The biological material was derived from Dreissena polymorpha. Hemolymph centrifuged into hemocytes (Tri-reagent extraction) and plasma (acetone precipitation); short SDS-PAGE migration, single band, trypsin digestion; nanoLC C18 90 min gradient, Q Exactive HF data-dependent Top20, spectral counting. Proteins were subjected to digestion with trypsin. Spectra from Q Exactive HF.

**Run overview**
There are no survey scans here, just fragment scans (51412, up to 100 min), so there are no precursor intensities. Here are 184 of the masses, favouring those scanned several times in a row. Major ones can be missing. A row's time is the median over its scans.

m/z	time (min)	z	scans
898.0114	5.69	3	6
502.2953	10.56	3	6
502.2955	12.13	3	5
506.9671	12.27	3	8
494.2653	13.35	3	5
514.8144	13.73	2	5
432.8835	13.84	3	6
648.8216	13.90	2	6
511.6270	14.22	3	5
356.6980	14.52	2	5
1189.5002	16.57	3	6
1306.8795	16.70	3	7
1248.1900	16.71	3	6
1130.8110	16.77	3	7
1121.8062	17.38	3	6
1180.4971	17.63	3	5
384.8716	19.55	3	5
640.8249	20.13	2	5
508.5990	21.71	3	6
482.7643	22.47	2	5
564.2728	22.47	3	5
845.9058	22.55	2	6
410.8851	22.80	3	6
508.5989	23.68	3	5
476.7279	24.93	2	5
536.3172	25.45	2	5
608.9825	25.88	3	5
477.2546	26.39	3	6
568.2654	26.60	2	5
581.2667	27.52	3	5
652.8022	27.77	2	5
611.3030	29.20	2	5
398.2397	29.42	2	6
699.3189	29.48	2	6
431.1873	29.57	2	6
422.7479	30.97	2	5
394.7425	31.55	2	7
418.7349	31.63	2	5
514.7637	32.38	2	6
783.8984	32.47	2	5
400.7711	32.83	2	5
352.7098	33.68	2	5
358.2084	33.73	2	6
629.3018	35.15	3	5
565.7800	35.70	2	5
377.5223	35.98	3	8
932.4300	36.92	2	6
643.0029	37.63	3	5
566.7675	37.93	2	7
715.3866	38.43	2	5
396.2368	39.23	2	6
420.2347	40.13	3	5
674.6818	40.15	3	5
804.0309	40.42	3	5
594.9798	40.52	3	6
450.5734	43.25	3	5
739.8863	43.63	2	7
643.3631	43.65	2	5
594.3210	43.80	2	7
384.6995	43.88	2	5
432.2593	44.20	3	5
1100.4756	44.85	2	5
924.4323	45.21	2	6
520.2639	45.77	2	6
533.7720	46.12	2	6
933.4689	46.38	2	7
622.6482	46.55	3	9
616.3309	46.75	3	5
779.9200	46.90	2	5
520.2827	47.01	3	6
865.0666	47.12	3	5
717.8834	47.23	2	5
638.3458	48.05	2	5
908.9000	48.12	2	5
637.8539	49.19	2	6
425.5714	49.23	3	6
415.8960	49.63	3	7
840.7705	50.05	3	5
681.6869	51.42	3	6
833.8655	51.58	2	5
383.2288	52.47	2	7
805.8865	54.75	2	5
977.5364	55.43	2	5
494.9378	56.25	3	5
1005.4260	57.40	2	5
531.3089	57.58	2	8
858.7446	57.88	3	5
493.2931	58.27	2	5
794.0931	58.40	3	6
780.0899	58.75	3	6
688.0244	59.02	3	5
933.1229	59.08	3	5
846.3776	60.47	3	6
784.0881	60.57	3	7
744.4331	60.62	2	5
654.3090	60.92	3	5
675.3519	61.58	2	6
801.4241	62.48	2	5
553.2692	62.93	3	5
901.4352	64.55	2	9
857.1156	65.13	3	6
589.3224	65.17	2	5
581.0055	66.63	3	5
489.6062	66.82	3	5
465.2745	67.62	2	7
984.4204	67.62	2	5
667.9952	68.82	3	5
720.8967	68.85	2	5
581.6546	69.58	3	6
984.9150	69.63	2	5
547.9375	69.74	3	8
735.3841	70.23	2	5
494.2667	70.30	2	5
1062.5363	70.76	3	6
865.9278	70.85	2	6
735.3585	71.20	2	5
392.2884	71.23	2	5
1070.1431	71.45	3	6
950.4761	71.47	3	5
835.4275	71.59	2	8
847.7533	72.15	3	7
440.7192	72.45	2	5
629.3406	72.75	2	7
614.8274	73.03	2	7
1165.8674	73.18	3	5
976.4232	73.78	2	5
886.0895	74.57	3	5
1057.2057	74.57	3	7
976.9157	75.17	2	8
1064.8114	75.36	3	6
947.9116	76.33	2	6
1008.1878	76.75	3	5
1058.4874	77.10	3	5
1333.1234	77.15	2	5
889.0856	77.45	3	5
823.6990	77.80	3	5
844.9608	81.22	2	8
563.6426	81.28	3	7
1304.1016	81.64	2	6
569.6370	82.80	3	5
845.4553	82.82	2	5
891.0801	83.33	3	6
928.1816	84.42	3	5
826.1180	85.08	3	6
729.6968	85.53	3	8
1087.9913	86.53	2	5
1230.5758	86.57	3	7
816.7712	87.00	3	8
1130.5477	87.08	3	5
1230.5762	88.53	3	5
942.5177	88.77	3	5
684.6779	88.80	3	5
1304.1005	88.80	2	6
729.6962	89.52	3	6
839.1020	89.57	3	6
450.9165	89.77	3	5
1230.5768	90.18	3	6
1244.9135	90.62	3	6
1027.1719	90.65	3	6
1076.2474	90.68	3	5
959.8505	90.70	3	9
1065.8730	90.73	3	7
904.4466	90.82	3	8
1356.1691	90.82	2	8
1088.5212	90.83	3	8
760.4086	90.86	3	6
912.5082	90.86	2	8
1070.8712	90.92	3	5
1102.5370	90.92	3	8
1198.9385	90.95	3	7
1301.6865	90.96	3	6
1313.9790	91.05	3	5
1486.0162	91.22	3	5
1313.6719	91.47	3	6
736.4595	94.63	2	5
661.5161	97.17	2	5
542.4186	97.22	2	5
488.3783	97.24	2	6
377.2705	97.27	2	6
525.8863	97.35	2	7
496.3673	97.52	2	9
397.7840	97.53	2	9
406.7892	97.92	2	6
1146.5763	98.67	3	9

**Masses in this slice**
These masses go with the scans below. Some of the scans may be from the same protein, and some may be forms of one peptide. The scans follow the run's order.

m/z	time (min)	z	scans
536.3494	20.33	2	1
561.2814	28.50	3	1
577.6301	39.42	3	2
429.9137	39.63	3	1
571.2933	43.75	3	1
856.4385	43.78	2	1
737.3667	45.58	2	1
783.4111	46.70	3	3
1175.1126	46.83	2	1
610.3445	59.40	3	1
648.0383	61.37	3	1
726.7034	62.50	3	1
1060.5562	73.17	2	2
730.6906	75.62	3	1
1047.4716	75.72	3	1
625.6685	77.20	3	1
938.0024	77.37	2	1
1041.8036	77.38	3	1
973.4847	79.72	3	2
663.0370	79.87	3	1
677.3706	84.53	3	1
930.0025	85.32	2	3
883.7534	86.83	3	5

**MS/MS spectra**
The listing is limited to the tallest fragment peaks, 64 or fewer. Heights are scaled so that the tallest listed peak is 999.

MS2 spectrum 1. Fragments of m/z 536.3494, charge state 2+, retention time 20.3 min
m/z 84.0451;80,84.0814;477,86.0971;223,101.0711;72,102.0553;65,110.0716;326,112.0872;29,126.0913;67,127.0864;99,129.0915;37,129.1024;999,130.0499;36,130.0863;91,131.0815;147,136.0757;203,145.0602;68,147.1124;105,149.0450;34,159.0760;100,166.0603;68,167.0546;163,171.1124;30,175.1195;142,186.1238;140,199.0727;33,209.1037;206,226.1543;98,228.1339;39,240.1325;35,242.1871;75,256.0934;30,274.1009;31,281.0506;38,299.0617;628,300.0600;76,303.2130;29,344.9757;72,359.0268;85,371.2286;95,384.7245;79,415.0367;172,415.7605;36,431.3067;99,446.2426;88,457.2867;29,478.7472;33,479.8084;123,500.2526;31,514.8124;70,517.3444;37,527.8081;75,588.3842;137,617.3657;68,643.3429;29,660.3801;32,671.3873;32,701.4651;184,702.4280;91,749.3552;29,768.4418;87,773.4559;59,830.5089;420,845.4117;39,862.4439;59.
Peptide matches:
  IKELAITRK: 99%
Protein: SH3 domain-containing protein (DPMN_194384, A0A9D3XYY4)
Peaks accounted for: {"84.0451": "E-18 immonium", "84.0814": "K-17 immonium", "86.0971": "L/I immonium", "102.0553": "E immonium", "112.0872": "R-17 immonium", "129.1024": "y1-18", "130.0863": "y1-17", "147.1124": "y1", "242.1871": "b2", "303.2130": "y2", "371.2286": "b3", "415.7605": "y7^2", "479.8084": "y8^2", "517.3444": "y4", "588.3842": "y5", "701.4651": "y6", "830.5089": "y7"}

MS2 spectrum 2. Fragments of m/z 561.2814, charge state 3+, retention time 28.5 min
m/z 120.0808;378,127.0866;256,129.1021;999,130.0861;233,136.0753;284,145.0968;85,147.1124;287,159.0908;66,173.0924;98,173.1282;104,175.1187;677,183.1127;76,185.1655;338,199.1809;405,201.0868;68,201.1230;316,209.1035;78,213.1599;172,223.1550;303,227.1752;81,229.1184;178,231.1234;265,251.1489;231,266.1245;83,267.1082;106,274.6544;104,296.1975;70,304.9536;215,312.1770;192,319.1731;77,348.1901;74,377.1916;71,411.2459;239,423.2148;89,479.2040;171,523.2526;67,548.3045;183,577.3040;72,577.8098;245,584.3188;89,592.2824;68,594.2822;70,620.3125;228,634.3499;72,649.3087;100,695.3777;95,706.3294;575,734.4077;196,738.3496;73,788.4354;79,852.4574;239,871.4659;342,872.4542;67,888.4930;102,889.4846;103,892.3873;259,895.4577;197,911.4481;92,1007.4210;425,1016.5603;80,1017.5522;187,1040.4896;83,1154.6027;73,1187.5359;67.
Peptide matches:
  KHEVFETDFHVHR isolated at M+1: 99%
Protein: SH3 domain-containing protein (DPMN_194384, A0A9D3XYY4)
Peaks accounted for: {"120.0808": "F immonium", "175.1187": "y1", "274.6544": "y4^2", "312.1770": "y2", "348.1901": "y5^2", "377.1916": "b3-18", "411.2459": "y3", "548.3045": "y4", "594.2822": "y9^2", "695.3777": "y5", "911.4481": "y7", "1040.4896": "y8"}

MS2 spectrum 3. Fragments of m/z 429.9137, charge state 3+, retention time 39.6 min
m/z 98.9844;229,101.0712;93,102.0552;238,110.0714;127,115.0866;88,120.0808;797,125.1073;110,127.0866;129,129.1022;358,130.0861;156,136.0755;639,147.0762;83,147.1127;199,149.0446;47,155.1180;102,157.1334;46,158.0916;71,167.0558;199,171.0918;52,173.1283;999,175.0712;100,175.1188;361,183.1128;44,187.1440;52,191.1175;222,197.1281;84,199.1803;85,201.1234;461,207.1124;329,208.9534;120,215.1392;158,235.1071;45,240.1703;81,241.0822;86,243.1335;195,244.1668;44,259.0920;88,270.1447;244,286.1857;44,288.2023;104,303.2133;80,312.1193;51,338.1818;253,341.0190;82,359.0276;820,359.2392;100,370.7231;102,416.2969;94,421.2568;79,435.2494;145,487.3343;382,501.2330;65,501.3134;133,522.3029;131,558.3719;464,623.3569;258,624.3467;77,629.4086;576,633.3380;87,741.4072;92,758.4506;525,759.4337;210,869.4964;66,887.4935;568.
Peptide matches:
  LSSLEEAAALRK: 99%
Protein: SH3 domain-containing protein (DPMN_194384, A0A9D3XYY4)
Peaks accounted for: {"102.0552": "E immonium", "129.1022": "y1-18", "130.0861": "y1-17", "147.1127": "y1", "173.1283": "a2", "183.1128": "b2-18", "201.1234": "b2", "270.1447": "b3-18", "286.1857": "y2-17", "303.2133": "y2", "370.7231": "y7-18^2", "416.2969": "y3", "435.2494": "y8-18^2", "487.3343": "y4", "558.3719": "y5", "629.4086": "y6", "758.4506": "y7", "887.4935": "y8"}

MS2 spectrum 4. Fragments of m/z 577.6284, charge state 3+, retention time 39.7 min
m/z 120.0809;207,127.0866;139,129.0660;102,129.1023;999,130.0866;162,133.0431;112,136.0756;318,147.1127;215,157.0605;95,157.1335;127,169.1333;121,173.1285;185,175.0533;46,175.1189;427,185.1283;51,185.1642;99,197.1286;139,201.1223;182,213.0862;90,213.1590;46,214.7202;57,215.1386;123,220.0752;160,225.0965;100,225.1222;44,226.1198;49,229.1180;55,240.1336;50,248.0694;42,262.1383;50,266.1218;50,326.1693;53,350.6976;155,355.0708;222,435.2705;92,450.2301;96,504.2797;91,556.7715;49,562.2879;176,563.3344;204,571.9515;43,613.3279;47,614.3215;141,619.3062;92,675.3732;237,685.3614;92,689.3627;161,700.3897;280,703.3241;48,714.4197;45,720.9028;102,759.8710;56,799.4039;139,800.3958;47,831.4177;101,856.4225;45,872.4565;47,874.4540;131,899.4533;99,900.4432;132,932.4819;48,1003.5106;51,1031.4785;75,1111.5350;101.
Peptide matches:
  TRLNEANTMHQFLR: 99%
Protein: SH3 domain-containing protein (DPMN_194384, A0A9D3XYY4)
Peaks accounted for: {"120.0809": "F immonium", "175.1189": "y1", "350.6976": "y5^2", "435.2705": "y3", "563.3344": "y4", "571.9515": "precursor-17^3", "614.3215": "b5", "685.3614": "b6", "700.3897": "y5", "799.4039": "b7", "831.4177": "y6", "872.4565": "a8", "900.4432": "b8", "932.4819": "y7", "1031.4785": "b9"}

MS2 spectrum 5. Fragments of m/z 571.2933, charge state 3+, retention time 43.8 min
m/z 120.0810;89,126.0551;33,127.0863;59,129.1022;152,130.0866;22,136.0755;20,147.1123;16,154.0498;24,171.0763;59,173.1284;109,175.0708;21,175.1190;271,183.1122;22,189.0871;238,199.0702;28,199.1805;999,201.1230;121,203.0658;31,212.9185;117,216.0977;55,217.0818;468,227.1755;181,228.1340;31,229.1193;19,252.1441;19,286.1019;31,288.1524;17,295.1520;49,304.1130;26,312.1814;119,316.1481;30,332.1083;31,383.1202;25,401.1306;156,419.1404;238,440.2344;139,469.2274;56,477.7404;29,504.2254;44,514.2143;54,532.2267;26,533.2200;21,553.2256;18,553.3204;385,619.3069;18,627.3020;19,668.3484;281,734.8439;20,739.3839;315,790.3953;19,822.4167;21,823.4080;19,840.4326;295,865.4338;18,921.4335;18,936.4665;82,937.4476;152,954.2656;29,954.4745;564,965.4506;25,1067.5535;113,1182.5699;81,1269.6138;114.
Peptide matches:
  LISESDINTADIQHR: 99%
Protein: SH3 domain-containing protein (DPMN_194384, A0A9D3XYY4)
Peaks accounted for: {"173.1284": "internal-IS-28", "175.0708": "internal-SD-28", "175.1190": "y1", "183.1122": "internal-IS-18", "189.0871": "internal-SE-28", "199.0702": "internal-SE-18", "199.1805": "a2", "201.1230": "internal-IS", "203.0658": "internal-SD", "216.0977": "internal-NT", "217.0818": "internal-SE", "227.1755": "b2", "228.1340": "internal-IN", "229.1193": "internal-DI", "286.1019": "internal-SES-18", "295.1520": "y2-17", "304.1130": "internal-SES", "312.1814": "y2", "316.1481": "internal-SDI", "332.1083": "internal-ESD", "419.1404": "internal-SESD", "440.2344": "y3", "469.2274": "y8-17^2", "477.7404": "y8^2", "553.3204": "y4", "627.3020": "b6-18", "668.3484": "y5", "739.3839": "y6", "822.4167": "y7-18", "823.4080": "y7-17", "840.4326": "y7", "936.4665": "y8-18", "937.4476": "y8-17", "954.4745": "y8", "1067.5535": "y9", "1269.6138": "y11"}

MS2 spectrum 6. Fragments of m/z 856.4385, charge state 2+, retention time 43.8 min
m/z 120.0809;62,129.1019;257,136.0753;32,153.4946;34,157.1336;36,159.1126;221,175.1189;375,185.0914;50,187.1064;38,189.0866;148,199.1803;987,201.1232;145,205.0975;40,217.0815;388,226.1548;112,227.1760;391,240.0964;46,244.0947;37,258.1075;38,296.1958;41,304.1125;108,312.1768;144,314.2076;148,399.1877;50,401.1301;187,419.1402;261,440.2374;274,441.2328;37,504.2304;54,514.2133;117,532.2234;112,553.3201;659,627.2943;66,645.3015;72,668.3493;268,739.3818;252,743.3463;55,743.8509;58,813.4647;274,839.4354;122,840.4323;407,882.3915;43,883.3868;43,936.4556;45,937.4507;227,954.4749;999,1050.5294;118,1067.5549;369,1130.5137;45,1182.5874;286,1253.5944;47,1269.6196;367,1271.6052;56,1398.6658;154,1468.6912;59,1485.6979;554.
Same neutral mass as scan 5, in a different charge state and at about the same time. The peaks in common include scan 5's y3, y4, y5, y6, y7, y8, y9 and y11.
Peptide matches:
  LISESDINTADIQHR: 99%
Protein: SH3 domain-containing protein (DPMN_194384, A0A9D3XYY4)
Peaks accounted for: {"175.1189": "y1", "189.0866": "internal-SE-28", "199.1803": "a2", "201.1232": "internal-IS", "217.0815": "internal-SE", "227.1760": "b2", "296.1958": "b3-18", "304.1125": "internal-SES", "312.1768": "y2", "314.2076": "b3", "419.1402": "internal-SESD", "440.2374": "y3", "553.3201": "y4", "627.2943": "b6-18", "645.3015": "b6", "668.3493": "y5", "739.3818": "y6", "743.3463": "y13^2", "743.8509": "y13^2+i", "840.4323": "y7", "936.4556": "y8-18", "937.4507": "y8-17", "954.4749": "y8", "1050.5294": "y9-17", "1067.5549": "y9", "1182.5874": "y10", "1269.6196": "y11", "1398.6658": "y12", "1485.6979": "y13"}

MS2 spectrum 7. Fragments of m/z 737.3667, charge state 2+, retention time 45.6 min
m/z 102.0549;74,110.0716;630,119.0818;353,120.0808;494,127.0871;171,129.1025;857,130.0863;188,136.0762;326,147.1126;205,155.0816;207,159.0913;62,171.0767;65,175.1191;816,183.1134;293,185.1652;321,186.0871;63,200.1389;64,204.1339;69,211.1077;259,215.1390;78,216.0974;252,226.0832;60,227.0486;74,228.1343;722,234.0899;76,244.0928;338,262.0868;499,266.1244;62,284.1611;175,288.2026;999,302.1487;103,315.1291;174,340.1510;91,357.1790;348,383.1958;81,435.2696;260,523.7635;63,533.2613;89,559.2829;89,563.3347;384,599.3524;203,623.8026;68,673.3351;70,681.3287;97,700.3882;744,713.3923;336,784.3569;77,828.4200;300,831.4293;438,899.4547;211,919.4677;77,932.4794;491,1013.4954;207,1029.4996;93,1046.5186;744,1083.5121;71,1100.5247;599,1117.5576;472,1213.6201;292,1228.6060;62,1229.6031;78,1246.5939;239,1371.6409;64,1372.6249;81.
Relative to scan 4, this peptide measures about 257.14 Da lighter. The peaks in common include scan 4's y1, y3, y4, y5, y6 and y7. Shifted by that mass: that scan's b5 to 357.1790 (b3 here).
Peptide matches:
  LNEANTMHQFLR: 99%
Protein: SH3 domain-containing protein (DPMN_194384, A0A9D3XYY4)
Peaks accounted for: {"102.0549": "E immonium", "110.0716": "H immonium", "120.0808": "F immonium", "175.1191": "y1", "186.0871": "internal-AN", "200.1389": "a2", "211.1077": "b2-17", "216.0974": "internal-NT", "226.0832": "internal-NE-18", "228.1343": "b2", "244.0928": "internal-NE", "266.1244": "internal-HQ", "288.2026": "y2", "315.1291": "internal-NEA", "340.1510": "b3-17", "357.1790": "b3", "435.2696": "y3", "523.7635": "y8^2", "559.2829": "y9^2", "563.3347": "y4", "623.8026": "y10^2", "700.3882": "y5", "831.4293": "y6", "932.4794": "y7", "1029.4996": "y8-17", "1046.5186": "y8", "1100.5247": "y9-17", "1117.5576": "y9", "1246.5939": "y10"}

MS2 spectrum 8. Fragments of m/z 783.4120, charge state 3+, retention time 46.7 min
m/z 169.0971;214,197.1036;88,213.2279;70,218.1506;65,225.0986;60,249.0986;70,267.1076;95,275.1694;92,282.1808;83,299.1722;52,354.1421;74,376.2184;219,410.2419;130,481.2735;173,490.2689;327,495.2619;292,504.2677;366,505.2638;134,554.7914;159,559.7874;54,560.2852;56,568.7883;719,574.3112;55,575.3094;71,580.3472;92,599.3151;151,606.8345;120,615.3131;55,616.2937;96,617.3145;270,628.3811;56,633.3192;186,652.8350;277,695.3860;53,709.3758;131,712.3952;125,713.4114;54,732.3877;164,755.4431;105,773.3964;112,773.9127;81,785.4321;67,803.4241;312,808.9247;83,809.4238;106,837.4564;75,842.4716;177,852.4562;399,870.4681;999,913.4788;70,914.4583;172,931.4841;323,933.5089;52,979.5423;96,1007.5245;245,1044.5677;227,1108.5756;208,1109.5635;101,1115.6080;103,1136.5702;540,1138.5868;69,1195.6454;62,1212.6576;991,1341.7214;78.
Peptide matches:
  RLEAELASHEPAIQAVQETGAK: 99%
Protein: SH3 domain-containing protein (DPMN_194384, A0A9D3XYY4)
Peaks accounted for: {"169.0971": "internal-PA", "197.1036": "internal-SH-28", "218.1506": "y2", "225.0986": "internal-SH", "249.0986": "internal-HE-18", "267.1076": "internal-HE", "275.1694": "y3", "282.1808": "internal-PAI", "299.1722": "internal-QAV", "354.1421": "internal-SHE", "376.2184": "y4", "410.2419": "internal-PAIQ", "481.2735": "internal-PAIQA", "495.2619": "b9-18^2", "504.2677": "b9^2", "505.2638": "y5", "559.7874": "b10-18^2", "560.2852": "b10-18^2+i", "568.7883": "b10^2", "580.3472": "internal-PAIQAV", "599.3151": "b5", "606.8345": "y12^2", "615.3131": "y6-18", "616.2937": "y6-17", "617.3145": "b11^2", "633.3192": "y6", "652.8350": "b12^2", "709.3758": "b13^2", "712.3952": "b6", "732.3877": "y7", "773.3964": "b14^2", "803.4241": "y8", "808.9247": "b15^2", "809.4238": "b15^2+i", "842.4716": "a8", "852.4562": "b8-18", "870.4681": "b8", "913.4788": "y9-18", "914.4583": "y9-17", "931.4841": "y9", "1007.5245": "b9", "1044.5677": "y10", "1108.5756": "a10", "1115.6080": "y11", "1136.5702": "b10", "1212.6576": "y12"}

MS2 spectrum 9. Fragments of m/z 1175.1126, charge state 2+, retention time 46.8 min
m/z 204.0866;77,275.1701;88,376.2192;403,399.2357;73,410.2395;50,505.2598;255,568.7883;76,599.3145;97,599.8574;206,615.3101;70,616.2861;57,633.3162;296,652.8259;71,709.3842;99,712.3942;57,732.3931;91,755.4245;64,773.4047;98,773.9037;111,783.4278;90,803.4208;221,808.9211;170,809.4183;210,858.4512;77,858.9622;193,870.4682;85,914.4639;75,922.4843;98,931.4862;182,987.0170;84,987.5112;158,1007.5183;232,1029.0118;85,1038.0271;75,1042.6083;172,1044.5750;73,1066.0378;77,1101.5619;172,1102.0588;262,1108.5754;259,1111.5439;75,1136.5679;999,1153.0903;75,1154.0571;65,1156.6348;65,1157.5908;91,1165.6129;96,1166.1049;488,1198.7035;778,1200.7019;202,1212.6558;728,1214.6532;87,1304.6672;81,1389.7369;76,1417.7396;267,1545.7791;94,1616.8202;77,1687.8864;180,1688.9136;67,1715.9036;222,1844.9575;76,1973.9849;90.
Peptide matches:
  RLEAELASHEPAIQAVQETGAK isolated at M+1: 99%
Protein: SH3 domain-containing protein (DPMN_194384, A0A9D3XYY4)
Peaks accounted for: {"275.1701": "y3", "376.2192": "y4", "399.2357": "b3", "410.2395": "internal-PAIQ", "505.2598": "y5", "599.3145": "b5", "615.3101": "y6-18", "616.2861": "y6-17", "633.3162": "y6", "652.8259": "b12^2", "709.3842": "b13^2", "712.3942": "b6", "732.3931": "y7", "773.4047": "b14^2", "773.9037": "b14^2+i", "783.4278": "b7", "803.4208": "y8", "808.9211": "b15^2", "809.4183": "b15^2+i", "858.4512": "b16^2", "870.4682": "b8", "914.4639": "y9-17", "922.4843": "b17^2", "931.4862": "y9", "987.0170": "b18^2", "987.5112": "b18^2+i", "1007.5183": "b9", "1029.0118": "b19-17^2", "1044.5750": "y10", "1066.0378": "b20^2", "1101.5619": "b21^2", "1102.0588": "b21^2+i", "1108.5754": "a10", "1136.5679": "b10", "1165.6129": "precursor-18^2", "1166.1049": "precursor-17^2", "1212.6558": "y12", "1304.6672": "b12", "1389.7369": "a13", "1417.7396": "b13", "1545.7791": "b14", "1616.8202": "b15", "1715.9036": "b16"}

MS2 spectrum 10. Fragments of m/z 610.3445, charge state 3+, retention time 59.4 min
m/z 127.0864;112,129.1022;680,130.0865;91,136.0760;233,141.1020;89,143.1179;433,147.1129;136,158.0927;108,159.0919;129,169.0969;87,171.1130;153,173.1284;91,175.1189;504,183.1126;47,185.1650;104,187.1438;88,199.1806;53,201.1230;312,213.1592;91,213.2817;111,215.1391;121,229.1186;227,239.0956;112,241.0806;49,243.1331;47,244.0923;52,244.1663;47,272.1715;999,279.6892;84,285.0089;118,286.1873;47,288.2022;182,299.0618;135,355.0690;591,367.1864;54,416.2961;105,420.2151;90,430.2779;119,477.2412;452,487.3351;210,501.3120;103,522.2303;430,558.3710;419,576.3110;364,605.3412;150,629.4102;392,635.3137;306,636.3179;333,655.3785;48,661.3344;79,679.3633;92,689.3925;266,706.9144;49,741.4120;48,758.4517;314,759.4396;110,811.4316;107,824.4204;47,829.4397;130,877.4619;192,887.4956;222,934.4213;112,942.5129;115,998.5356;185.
Against scan 3, this peptide measures about 541.29 Da heavier. Recurring here: that scan's y1, y3, y4, y5, y6, y7 and y8.
Peptide matches:
  GLQDKLSSLEEAAALRK: 99%
Protein: SH3 domain-containing protein (DPMN_194384, A0A9D3XYY4)
Peaks accounted for: {"129.1022": "y1-18", "130.0865": "y1-17", "143.1179": "a2", "147.1129": "y1", "171.1130": "b2", "279.6892": "y5^2", "286.1873": "y2-17", "416.2961": "y3", "487.3351": "y4", "558.3710": "y5", "629.4102": "y6", "655.3785": "b6", "758.4517": "y7", "811.4316": "b8-18", "829.4397": "b8", "887.4956": "y8"}

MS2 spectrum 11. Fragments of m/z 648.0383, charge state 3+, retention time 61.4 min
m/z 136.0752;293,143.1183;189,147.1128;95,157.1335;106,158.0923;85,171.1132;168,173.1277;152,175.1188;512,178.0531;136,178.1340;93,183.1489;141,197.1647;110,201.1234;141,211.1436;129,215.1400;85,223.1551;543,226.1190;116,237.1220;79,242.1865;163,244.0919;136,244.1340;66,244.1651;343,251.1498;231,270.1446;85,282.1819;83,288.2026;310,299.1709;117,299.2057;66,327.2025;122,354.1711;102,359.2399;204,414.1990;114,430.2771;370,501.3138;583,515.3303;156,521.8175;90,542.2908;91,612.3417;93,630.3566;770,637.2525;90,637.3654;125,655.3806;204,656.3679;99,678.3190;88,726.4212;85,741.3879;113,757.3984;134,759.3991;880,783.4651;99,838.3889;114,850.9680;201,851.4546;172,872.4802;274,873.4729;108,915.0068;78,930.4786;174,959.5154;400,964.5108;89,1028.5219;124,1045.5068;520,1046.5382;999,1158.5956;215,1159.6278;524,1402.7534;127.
Peptide matches:
  IKGLQDKLSSLEEAAALR: 99%
Protein: SH3 domain-containing protein (DPMN_194384, A0A9D3XYY4)
Peaks accounted for: {"143.1183": "internal-GL-28", "158.0923": "y1-17", "171.1132": "internal-GL", "173.1277": "internal-LS-28", "175.1188": "y1", "201.1234": "internal-LS", "242.1865": "b2", "244.0919": "internal-QD", "282.1819": "b3-17", "288.2026": "y2", "299.1709": "internal-GLQ", "299.2057": "b3", "327.2025": "internal-AAAL", "359.2399": "y3", "414.1990": "internal-GLQD", "430.2771": "y4", "501.3138": "y5", "612.3417": "y6-18", "630.3566": "y6", "637.3654": "b6-18", "655.3806": "b6", "741.3879": "y7-18", "757.3984": "y14-17^2", "759.3991": "y7", "783.4651": "b7", "850.9680": "y16^2", "872.4802": "y8", "915.0068": "y17^2", "959.5154": "y9", "1046.5382": "y10", "1159.6278": "y11", "1402.7534": "y13"}

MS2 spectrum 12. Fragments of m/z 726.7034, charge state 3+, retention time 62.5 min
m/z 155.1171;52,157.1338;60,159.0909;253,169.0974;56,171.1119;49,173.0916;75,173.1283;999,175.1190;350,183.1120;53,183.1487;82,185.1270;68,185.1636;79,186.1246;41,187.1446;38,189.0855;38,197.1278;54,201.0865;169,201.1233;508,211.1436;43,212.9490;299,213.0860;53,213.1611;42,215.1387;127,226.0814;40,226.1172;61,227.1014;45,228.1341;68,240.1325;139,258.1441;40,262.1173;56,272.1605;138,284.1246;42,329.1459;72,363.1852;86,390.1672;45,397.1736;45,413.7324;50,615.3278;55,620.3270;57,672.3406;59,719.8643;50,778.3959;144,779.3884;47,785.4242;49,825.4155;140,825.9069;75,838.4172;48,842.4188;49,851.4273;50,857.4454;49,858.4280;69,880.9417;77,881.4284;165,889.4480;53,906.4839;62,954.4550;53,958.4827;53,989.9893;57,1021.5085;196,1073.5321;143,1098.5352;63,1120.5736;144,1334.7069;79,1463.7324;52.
Peptide matches:
  SLAEQWETLVDKSAEKSEK: 99%
Protein: SH3 domain-containing protein (DPMN_194384, A0A9D3XYY4)
Peaks accounted for: {"157.1338": "internal-LA-28", "159.0909": "W immonium", "173.0916": "y3-18^2", "173.1283": "a2", "183.1120": "b2-18", "185.1270": "internal-LA", "187.1446": "internal-TL-28", "197.1278": "internal-TL-18", "201.0865": "internal-AE", "201.1233": "b2", "215.1387": "internal-TL", "258.1441": "y2-18", "272.1605": "b3", "329.1459": "internal-AEQ", "363.1852": "y3", "620.3270": "y5", "778.3959": "y7", "825.4155": "y14^2", "880.9417": "y15-17^2", "889.4480": "y15^2", "906.4839": "y8", "1021.5085": "y9", "1120.5736": "y10", "1334.7069": "y12", "1463.7324": "y13"}

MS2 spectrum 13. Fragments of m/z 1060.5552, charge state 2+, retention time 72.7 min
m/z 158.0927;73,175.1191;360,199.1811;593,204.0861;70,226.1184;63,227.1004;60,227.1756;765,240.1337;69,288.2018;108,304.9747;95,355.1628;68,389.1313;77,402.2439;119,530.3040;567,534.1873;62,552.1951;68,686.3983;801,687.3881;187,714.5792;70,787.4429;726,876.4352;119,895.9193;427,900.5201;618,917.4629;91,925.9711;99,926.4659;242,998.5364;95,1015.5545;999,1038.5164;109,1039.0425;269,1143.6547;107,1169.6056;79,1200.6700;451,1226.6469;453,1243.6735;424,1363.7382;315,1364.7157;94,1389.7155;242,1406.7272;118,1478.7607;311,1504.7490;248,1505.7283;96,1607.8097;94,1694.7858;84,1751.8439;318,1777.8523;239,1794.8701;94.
Peptide matches: no reliable match

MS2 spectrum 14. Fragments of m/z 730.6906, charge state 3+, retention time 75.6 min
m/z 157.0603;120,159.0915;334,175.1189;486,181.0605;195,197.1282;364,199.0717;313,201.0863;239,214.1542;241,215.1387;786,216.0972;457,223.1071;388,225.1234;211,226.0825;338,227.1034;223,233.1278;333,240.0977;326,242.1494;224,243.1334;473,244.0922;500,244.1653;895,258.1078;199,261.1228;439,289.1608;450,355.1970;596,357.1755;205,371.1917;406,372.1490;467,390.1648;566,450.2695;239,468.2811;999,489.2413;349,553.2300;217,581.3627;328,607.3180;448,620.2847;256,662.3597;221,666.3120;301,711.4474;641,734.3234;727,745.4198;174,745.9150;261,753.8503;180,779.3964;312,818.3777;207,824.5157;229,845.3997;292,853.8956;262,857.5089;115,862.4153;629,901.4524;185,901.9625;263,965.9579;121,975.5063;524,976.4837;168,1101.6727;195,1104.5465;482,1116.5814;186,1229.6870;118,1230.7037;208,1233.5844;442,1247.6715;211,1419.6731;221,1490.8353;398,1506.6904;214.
Peptide matches:
  LEQLAESWEELKNMAENR: 99%
Protein: SH3 domain-containing protein (DPMN_194384, A0A9D3XYY4)
Peaks accounted for: {"159.0915": "W immonium", "175.1189": "y1", "215.1387": "a2", "225.1234": "b2-18", "243.1334": "b2", "289.1608": "y2", "371.1917": "b3", "489.2413": "y4", "620.2847": "y5", "734.3234": "y6", "753.8503": "y12^2", "818.3777": "y13^2", "845.3997": "y7-17", "853.8956": "y14^2", "862.4153": "y7", "965.9579": "y16-17^2", "975.5063": "y8", "1104.5465": "y9", "1233.5844": "y10", "1419.6731": "y11", "1506.6904": "y12"}

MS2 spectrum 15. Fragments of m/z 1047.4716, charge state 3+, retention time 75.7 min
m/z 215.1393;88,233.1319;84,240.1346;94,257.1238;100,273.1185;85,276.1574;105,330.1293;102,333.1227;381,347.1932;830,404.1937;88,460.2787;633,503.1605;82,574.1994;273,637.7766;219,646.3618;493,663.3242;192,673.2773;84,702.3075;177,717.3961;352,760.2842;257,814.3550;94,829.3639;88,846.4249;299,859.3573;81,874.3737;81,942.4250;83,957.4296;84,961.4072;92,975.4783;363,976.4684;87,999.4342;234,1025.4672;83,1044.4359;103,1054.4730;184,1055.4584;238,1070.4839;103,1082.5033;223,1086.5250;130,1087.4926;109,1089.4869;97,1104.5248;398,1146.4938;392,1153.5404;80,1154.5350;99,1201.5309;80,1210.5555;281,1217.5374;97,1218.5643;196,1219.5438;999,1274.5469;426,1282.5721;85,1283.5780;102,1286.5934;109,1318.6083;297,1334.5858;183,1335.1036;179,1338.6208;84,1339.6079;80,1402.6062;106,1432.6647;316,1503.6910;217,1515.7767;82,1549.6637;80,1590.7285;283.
Peptide matches:
  GQM[Oxidation]LEESHAFQQFSANVDEEEAWIAEK isolated at M+1: 99%
Protein: SH3 domain-containing protein (DPMN_194384, A0A9D3XYY4)
Peaks accounted for: {"257.1238": "internal-QQ", "273.1185": "internal-SAN", "276.1574": "y2", "330.1293": "internal-EEA", "333.1227": "b3", "347.1932": "y3", "404.1937": "internal-FQQ", "460.2787": "y4", "503.1605": "internal-DEEE", "637.7766": "b11^2", "646.3618": "y5", "717.3961": "y6", "846.4249": "y7", "975.4783": "y8", "999.4342": "b9", "1086.5250": "y9-18", "1087.4926": "y9-17", "1104.5248": "y9", "1146.4938": "b10", "1201.5309": "y10-18", "1210.5555": "b11-64", "1218.5643": "y21^2", "1219.5438": "y10", "1274.5469": "b11", "1318.6083": "y11", "1338.6208": "y23-18^2", "1402.6062": "b12", "1432.6647": "y12", "1503.6910": "y13", "1549.6637": "b13", "1590.7285": "y14"}

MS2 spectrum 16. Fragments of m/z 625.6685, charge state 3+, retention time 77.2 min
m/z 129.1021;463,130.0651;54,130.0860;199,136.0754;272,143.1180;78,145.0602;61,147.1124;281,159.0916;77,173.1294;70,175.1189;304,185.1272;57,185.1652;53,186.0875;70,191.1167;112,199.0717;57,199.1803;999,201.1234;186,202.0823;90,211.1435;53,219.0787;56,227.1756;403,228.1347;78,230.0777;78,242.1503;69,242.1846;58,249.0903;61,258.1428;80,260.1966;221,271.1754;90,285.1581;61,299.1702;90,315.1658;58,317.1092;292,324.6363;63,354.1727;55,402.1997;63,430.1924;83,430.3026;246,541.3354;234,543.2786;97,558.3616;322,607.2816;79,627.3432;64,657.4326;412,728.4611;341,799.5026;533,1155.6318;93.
Peptide matches:
  LLSGGDLGDTM[Oxidation]AAVQGLLK: 99%
Protein: SH3 domain-containing protein (DPMN_194384, A0A9D3XYY4)
Peaks accounted for: {"129.1021": "y1-18", "130.0860": "y1-17", "145.0602": "internal-SG", "147.1124": "y1", "173.1294": "internal-LS-28", "186.0875": "internal-QG", "199.1803": "a2", "201.1234": "internal-LS", "202.0823": "internal-SGG", "219.0787": "internal-M[Oxidation]A", "227.1756": "b2", "228.1347": "internal-VQ", "230.0777": "internal-GGD", "242.1503": "internal-AAV", "242.1846": "y2-18", "249.0903": "internal-TM[Oxidation]", "258.1428": "internal-LSG", "260.1966": "y2", "285.1581": "internal-VQG", "299.1702": "internal-AVQ", "315.1658": "internal-LSGG", "317.1092": "internal-SGGD", "430.3026": "y4", "541.3354": "y5-17", "543.2786": "b6", "558.3616": "y5", "657.4326": "y6", "728.4611": "y7", "799.5026": "y8", "1155.6318": "y12-64"}

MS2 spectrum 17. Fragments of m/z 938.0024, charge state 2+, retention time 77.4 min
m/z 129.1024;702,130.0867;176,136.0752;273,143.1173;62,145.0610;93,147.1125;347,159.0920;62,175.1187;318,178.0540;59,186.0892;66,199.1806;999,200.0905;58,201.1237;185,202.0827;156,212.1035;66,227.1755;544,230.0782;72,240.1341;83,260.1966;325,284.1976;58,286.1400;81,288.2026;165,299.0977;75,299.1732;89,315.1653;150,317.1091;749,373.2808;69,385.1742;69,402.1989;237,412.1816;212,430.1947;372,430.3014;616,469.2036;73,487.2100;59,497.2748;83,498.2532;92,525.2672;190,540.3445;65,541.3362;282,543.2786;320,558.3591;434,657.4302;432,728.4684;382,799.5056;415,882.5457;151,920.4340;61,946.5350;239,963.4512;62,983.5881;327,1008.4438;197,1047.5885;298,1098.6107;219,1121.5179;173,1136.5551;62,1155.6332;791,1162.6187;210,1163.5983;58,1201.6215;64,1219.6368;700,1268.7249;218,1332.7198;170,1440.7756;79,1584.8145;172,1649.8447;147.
The same neutral mass as scan 16, in a different charge state and at about the same time. Recurring here: that scan's b6, y1, y2, y4, y5, y6, y7 and y8.
Peptide matches:
  LLSGGDLGDTM[Oxidation]AAVQGLLK: 99%
Protein: SH3 domain-containing protein (DPMN_194384, A0A9D3XYY4)
Peaks accounted for: {"129.1024": "y1-18", "130.0867": "y1-17", "145.0610": "internal-SG", "147.1125": "y1", "186.0892": "internal-QG", "199.1806": "a2", "201.1237": "internal-LS", "202.0827": "internal-SGG", "227.1755": "b2", "230.0782": "internal-GGD", "260.1966": "y2", "284.1976": "internal-GLL", "286.1400": "internal-GDL", "299.1732": "internal-AVQ", "315.1653": "internal-LSGG", "317.1091": "internal-SGGD", "373.2808": "y3", "430.3014": "y4", "525.2672": "b6-18", "541.3362": "y5-17", "543.2786": "b6", "558.3591": "y5", "657.4302": "y6", "728.4684": "y7", "799.5056": "y8", "882.5457": "y9-64", "946.5350": "y9", "983.5881": "y10-64", "1047.5885": "y10", "1098.6107": "y11-64", "1155.6332": "y12-64", "1162.6187": "y11", "1201.6215": "y12-18", "1219.6368": "y12", "1268.7249": "y13-64", "1332.7198": "y13", "1440.7756": "y15-64", "1584.8145": "y17-64"}

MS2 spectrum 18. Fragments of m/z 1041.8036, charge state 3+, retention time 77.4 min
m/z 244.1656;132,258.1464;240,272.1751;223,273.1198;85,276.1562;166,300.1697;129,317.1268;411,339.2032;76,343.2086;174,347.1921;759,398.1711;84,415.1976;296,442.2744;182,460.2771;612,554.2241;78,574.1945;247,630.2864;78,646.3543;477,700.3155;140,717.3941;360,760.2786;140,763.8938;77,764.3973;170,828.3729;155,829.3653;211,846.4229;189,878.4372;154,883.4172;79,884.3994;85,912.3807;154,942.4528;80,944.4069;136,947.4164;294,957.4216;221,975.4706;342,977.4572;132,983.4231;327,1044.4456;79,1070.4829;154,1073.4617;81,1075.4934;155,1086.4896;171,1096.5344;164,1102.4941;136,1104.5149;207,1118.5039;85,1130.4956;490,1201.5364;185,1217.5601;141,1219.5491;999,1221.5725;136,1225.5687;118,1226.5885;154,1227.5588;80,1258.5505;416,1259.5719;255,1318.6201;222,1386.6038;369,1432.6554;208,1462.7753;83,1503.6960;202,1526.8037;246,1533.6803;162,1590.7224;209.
Peptide matches:
  GQMLEESHAFQQFSANVDEEEAWIAEK: 99%
Protein: SH3 domain-containing protein (DPMN_194384, A0A9D3XYY4)
Peaks accounted for: {"258.1464": "y2-18", "272.1751": "internal-WI-28", "273.1198": "internal-SAN", "276.1562": "y2", "300.1697": "internal-WI", "317.1268": "b3", "347.1921": "y3", "460.2771": "y4", "646.3543": "y5", "717.3941": "y6", "846.4229": "y7", "912.3807": "b8", "944.4069": "b17-17^2", "975.4706": "y8", "983.4231": "b9", "1086.4896": "y9-18", "1102.4941": "a10", "1104.5149": "y9", "1130.4956": "b10", "1201.5364": "y10-18", "1219.5491": "y10", "1258.5505": "b11", "1318.6201": "y11", "1386.6038": "b12", "1432.6554": "y12", "1503.6960": "y13", "1533.6803": "b13", "1590.7224": "y14"}

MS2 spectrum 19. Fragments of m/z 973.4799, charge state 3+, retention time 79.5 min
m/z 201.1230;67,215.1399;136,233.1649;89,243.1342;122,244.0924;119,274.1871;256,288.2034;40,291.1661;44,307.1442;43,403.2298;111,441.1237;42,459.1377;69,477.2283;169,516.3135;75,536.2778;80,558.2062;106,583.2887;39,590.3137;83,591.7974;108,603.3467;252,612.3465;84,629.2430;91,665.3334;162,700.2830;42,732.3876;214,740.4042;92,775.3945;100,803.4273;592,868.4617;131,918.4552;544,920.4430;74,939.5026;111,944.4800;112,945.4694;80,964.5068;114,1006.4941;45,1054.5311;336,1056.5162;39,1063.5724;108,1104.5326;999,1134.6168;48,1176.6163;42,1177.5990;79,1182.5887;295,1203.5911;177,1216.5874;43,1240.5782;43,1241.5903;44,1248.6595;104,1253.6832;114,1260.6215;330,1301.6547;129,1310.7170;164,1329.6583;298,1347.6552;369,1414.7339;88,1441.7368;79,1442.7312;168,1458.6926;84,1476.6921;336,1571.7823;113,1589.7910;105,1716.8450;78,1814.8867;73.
Peptide matches:
  IRDLNQQADQFIESGVWDAESIEVR: 99%
Protein: SH3 domain-containing protein (DPMN_194384, A0A9D3XYY4)
Peaks accounted for: {"201.1230": "internal-SI", "215.1399": "internal-IE-28", "243.1342": "internal-IE", "244.0924": "internal-DQ", "274.1871": "y2", "403.2298": "y3", "516.3135": "y4", "583.2887": "b10-17^2", "591.7974": "b10^2", "603.3467": "y5", "612.3465": "b5", "665.3334": "b11^2", "732.3876": "y6", "740.4042": "b6", "803.4273": "y7", "868.4617": "b7", "918.4552": "y8", "939.5026": "b8", "1054.5311": "b9", "1104.5326": "y9", "1182.5887": "b10", "1203.5911": "y10", "1260.6215": "y11", "1301.6547": "a11", "1329.6583": "b11", "1347.6552": "y12", "1442.7312": "b12", "1458.6926": "y13-18", "1476.6921": "y13", "1571.7823": "b13", "1589.7910": "y14", "1814.8867": "b16"}

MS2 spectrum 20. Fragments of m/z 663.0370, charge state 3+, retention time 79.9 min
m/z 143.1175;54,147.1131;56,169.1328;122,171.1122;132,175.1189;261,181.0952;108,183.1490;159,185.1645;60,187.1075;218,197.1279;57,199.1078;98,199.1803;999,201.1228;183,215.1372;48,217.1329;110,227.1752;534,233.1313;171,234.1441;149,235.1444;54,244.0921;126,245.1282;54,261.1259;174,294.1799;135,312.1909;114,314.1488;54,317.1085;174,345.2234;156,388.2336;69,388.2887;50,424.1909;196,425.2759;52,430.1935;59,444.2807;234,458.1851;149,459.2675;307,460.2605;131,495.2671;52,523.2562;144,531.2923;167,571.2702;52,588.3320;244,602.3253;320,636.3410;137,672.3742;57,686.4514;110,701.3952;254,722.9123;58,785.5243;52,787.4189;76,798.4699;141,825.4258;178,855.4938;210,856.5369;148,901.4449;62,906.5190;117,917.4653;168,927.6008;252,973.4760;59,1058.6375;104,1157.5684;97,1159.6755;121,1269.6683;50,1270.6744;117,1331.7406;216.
Compared with scan 17, the neutral mass is about 112.10 Da heavier. Shared peaks include that scan's b2 and y1. Shifted by that mass: that scan's y9 to 1058.6375 (y10 here), y10 to 1159.6755 (y11 here), y12 to 1331.7406 (y13 here).
Peptide matches:
  LLSGGDLGDTMAAVQGLLKK: 99%
Protein: SH3 domain-containing protein (DPMN_194384, A0A9D3XYY4)
Peaks accounted for: {"147.1131": "y1", "199.1803": "a2", "227.1752": "b2", "317.1085": "internal-SGGD", "388.2887": "y3", "686.4514": "y6", "722.9123": "y14^2", "785.5243": "y7", "927.6008": "y9", "1058.6375": "y10", "1159.6755": "y11", "1331.7406": "y13"}

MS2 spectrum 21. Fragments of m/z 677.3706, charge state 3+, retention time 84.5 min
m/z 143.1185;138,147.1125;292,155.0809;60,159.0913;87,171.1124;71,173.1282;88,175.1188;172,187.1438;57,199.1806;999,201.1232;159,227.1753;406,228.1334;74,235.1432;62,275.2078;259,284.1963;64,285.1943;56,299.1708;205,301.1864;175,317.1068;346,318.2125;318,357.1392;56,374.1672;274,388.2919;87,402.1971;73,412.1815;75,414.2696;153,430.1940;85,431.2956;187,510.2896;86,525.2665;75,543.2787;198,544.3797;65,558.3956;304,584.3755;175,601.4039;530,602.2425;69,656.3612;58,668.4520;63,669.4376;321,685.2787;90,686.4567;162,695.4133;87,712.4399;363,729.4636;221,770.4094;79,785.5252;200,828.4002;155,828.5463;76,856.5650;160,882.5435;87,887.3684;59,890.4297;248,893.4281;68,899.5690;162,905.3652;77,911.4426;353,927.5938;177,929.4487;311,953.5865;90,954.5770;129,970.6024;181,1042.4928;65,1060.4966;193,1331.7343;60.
Relative to scan 20, the neutral mass is about 43.00 Da heavier. Recurring here: that scan's b2 and y1. Shifted by that mass: that scan's y3 to 431.2956, y6 to 729.4636, y9 to 970.6024.
Peptide matches:
  LLSGGDLGDTMAAVQGLLK[Carbamyl]K: 90%
Protein: SH3 domain-containing protein (DPMN_194384, A0A9D3XYY4)
Peaks accounted for: {"143.1185": "internal-LG-28", "147.1125": "y1", "171.1124": "internal-LG", "173.1282": "internal-LS-28", "199.1806": "a2", "201.1232": "internal-LS", "227.1753": "b2", "228.1334": "internal-VQ", "284.1963": "internal-GLL", "285.1943": "internal-LK[Carbamyl]", "299.1708": "internal-AVQ", "301.1864": "y2-17", "317.1068": "internal-SGGD", "318.2125": "y2", "414.2696": "y3-17", "431.2956": "y3", "525.2665": "b6-18", "543.2787": "b6", "544.3797": "y4", "584.3755": "y5-17", "601.4039": "y5", "656.3612": "b7", "712.4399": "y6-17", "729.4636": "y6", "828.4002": "b9", "882.5435": "y8-17", "899.5690": "y8", "911.4426": "b10-18", "929.4487": "b10", "953.5865": "y9-17", "970.6024": "y9", "1042.4928": "b11-18", "1060.4966": "b11"}

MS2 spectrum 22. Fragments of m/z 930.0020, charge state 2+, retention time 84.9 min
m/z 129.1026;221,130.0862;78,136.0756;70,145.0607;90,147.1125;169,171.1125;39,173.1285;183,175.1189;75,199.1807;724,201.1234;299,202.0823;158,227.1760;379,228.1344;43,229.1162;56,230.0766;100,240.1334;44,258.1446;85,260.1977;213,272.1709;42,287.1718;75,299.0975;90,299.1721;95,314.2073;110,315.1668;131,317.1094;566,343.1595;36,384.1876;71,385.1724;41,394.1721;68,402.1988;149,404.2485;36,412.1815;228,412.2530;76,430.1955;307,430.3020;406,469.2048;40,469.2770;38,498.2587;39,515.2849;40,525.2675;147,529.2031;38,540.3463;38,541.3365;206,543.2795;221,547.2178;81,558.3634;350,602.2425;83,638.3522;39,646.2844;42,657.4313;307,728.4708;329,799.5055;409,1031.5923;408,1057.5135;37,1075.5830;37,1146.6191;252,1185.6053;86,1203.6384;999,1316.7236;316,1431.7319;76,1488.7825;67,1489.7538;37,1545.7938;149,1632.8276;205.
Compared with scan 16, this peptide measures about 15.99 Da lighter. Recurring here: scan 16's b6, y1, y2, y4, y5, y6, y7 and y8.
Peptide matches:
  LLSGGDLGDTMAAVQGLLK: 99%
Protein: SH3 domain-containing protein (DPMN_194384, A0A9D3XYY4)
Peaks accounted for: {"129.1026": "y1-18", "130.0862": "y1-17", "145.0607": "internal-SG", "147.1125": "y1", "171.1125": "internal-LG", "173.1285": "internal-LS-28", "199.1807": "a2", "201.1234": "internal-LS", "202.0823": "internal-SGG", "227.1760": "b2", "228.1344": "internal-VQ", "229.1162": "internal-DL", "230.0766": "internal-GGD", "240.1334": "internal-LSG-18", "258.1446": "internal-LSG", "260.1977": "y2", "299.1721": "internal-AVQ", "314.2073": "b3", "315.1668": "internal-LSGG", "317.1094": "internal-SGGD", "343.1595": "internal-GGDL", "412.2530": "internal-QGLL", "430.3020": "y4", "515.2849": "a6", "525.2675": "b6-18", "541.3365": "y5-17", "543.2795": "b6", "558.3634": "y5", "638.3522": "b7-18", "657.4313": "y6", "728.4708": "y7", "799.5055": "y8", "1031.5923": "y10", "1146.6191": "y11", "1203.6384": "y12", "1316.7236": "y13", "1488.7825": "y15", "1545.7938": "y16", "1632.8276": "y17"}

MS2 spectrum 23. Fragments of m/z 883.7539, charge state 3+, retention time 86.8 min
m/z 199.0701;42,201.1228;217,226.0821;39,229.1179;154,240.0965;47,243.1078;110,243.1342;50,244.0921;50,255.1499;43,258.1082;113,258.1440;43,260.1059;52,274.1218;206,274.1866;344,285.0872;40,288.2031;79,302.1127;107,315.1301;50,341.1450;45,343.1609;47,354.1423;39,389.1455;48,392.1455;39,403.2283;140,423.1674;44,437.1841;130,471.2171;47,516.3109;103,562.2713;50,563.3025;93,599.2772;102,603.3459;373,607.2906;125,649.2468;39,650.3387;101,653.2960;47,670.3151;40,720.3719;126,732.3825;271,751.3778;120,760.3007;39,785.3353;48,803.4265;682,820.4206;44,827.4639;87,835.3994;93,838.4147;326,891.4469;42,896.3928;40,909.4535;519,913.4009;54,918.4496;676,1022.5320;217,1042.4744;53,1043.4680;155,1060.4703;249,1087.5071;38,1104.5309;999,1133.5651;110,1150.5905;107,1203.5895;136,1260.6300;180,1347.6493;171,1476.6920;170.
Against scan 19, this peptide measures about 269.18 Da lighter. Shared peaks include scan 19's y6, y7, y8, y9, y10, y11, y12 and y13. Moved by the same mass: that scan's b5 to 343.1609 (b3 here), b6 to 471.2171 (b4 here), b7 to 599.2772 (b5 here), b8 to 670.3151 (b6 here), b9 to 785.3353 (b7 here).
Peptide matches:
  DLNQQADQFIESGVWDAESIEVR: 99%
Protein: SH3 domain-containing protein (DPMN_194384, A0A9D3XYY4)
Peaks accounted for: {"201.1228": "a2", "229.1179": "b2", "243.1078": "internal-NQ", "243.1342": "internal-IE", "244.0921": "internal-DQ", "274.1866": "y2", "302.1127": "internal-WD", "315.1301": "internal-QAD", "343.1609": "b3", "403.2283": "y3", "471.2171": "b4", "516.3109": "y4", "599.2772": "b5", "603.3459": "y5", "653.2960": "b6-17", "670.3151": "b6", "732.3825": "y6", "785.3353": "b7", "803.4265": "y7", "913.4009": "b8", "918.4496": "y8", "1060.4703": "b9", "1087.5071": "y9-17", "1104.5309": "y9", "1203.5895": "y10", "1260.6300": "y11", "1347.6493": "y12", "1476.6920": "y13"}
Likely interfering peptide: LC[Carbamidomethyl]YVALDFEQEMQIASTSSSLEK (3+, m/z 883.75): b2 274.1218, b3 437.1841, y5 563.3025, b5 607.2906, y6 650.3387, b6 720.3719, y7 751.3778, b7 835.3994, y8 838.4147, y9 909.4535, y10 1022.5320, y11 1150.5905

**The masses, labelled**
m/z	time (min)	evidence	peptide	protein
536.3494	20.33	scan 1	IKELAITRK	SH3 domain-containing protein (A0A9D3XYY4)
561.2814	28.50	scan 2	KHEVFETDFHVHR isolated at M+1	SH3 domain-containing protein (A0A9D3XYY4)
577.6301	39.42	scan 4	TRLNEANTMHQFLR	SH3 domain-containing protein (A0A9D3XYY4)
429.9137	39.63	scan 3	LSSLEEAAALRK	SH3 domain-containing protein (A0A9D3XYY4)
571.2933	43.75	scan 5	LISESDINTADIQHR	SH3 domain-containing protein (A0A9D3XYY4)
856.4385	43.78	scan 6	LISESDINTADIQHR	SH3 domain-containing protein (A0A9D3XYY4)
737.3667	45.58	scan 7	LNEANTMHQFLR	SH3 domain-containing protein (A0A9D3XYY4)
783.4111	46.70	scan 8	RLEAELASHEPAIQAVQETGAK	SH3 domain-containing protein (A0A9D3XYY4)
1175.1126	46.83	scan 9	RLEAELASHEPAIQAVQETGAK isolated at M+1	SH3 domain-containing protein (A0A9D3XYY4)
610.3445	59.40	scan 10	GLQDKLSSLEEAAALRK	SH3 domain-containing protein (A0A9D3XYY4)
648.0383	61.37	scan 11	IKGLQDKLSSLEEAAALR	SH3 domain-containing protein (A0A9D3XYY4)
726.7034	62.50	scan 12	SLAEQWETLVDKSAEKSEK	SH3 domain-containing protein (A0A9D3XYY4)
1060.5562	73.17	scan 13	no label	-
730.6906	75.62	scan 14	LEQLAESWEELKNMAENR	SH3 domain-containing protein (A0A9D3XYY4)
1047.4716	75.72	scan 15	GQM[Oxidation]LEESHAFQQFSANVDEEEAWIAEK isolated at M+1	SH3 domain-containing protein (A0A9D3XYY4)
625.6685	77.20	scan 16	LLSGGDLGDTM[Oxidation]AAVQGLLK	SH3 domain-containing protein (A0A9D3XYY4)
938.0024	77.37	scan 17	LLSGGDLGDTM[Oxidation]AAVQGLLK	SH3 domain-containing protein (A0A9D3XYY4)
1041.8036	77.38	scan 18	GQMLEESHAFQQFSANVDEEEAWIAEK	SH3 domain-containing protein (A0A9D3XYY4)
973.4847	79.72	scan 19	IRDLNQQADQFIESGVWDAESIEVR	SH3 domain-containing protein (A0A9D3XYY4)
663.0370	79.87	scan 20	LLSGGDLGDTMAAVQGLLKK	SH3 domain-containing protein (A0A9D3XYY4)
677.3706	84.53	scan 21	LLSGGDLGDTMAAVQGLLK[Carbamyl]K	SH3 domain-containing protein (A0A9D3XYY4)
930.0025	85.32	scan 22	LLSGGDLGDTMAAVQGLLK	SH3 domain-containing protein (A0A9D3XYY4)
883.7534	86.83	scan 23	DLNQQADQFIESGVWDAESIEVR	SH3 domain-containing protein (A0A9D3XYY4)

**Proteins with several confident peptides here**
- Scans 1, 2, 3, 4, 5, 6, 7, 8, 9, 10, 11, 12, 14, 15, 16, 17, 18, 19, 20, 21, 22 and 23: 16 peptides of SH3 domain-containing protein (DPMN_194384, A0A9D3XYY4). These scans cover residues 1286-1304, 1365-1389, 1400-1422, 1459-1540, 1543-1574 and 1602-1620 of its 1925 residues.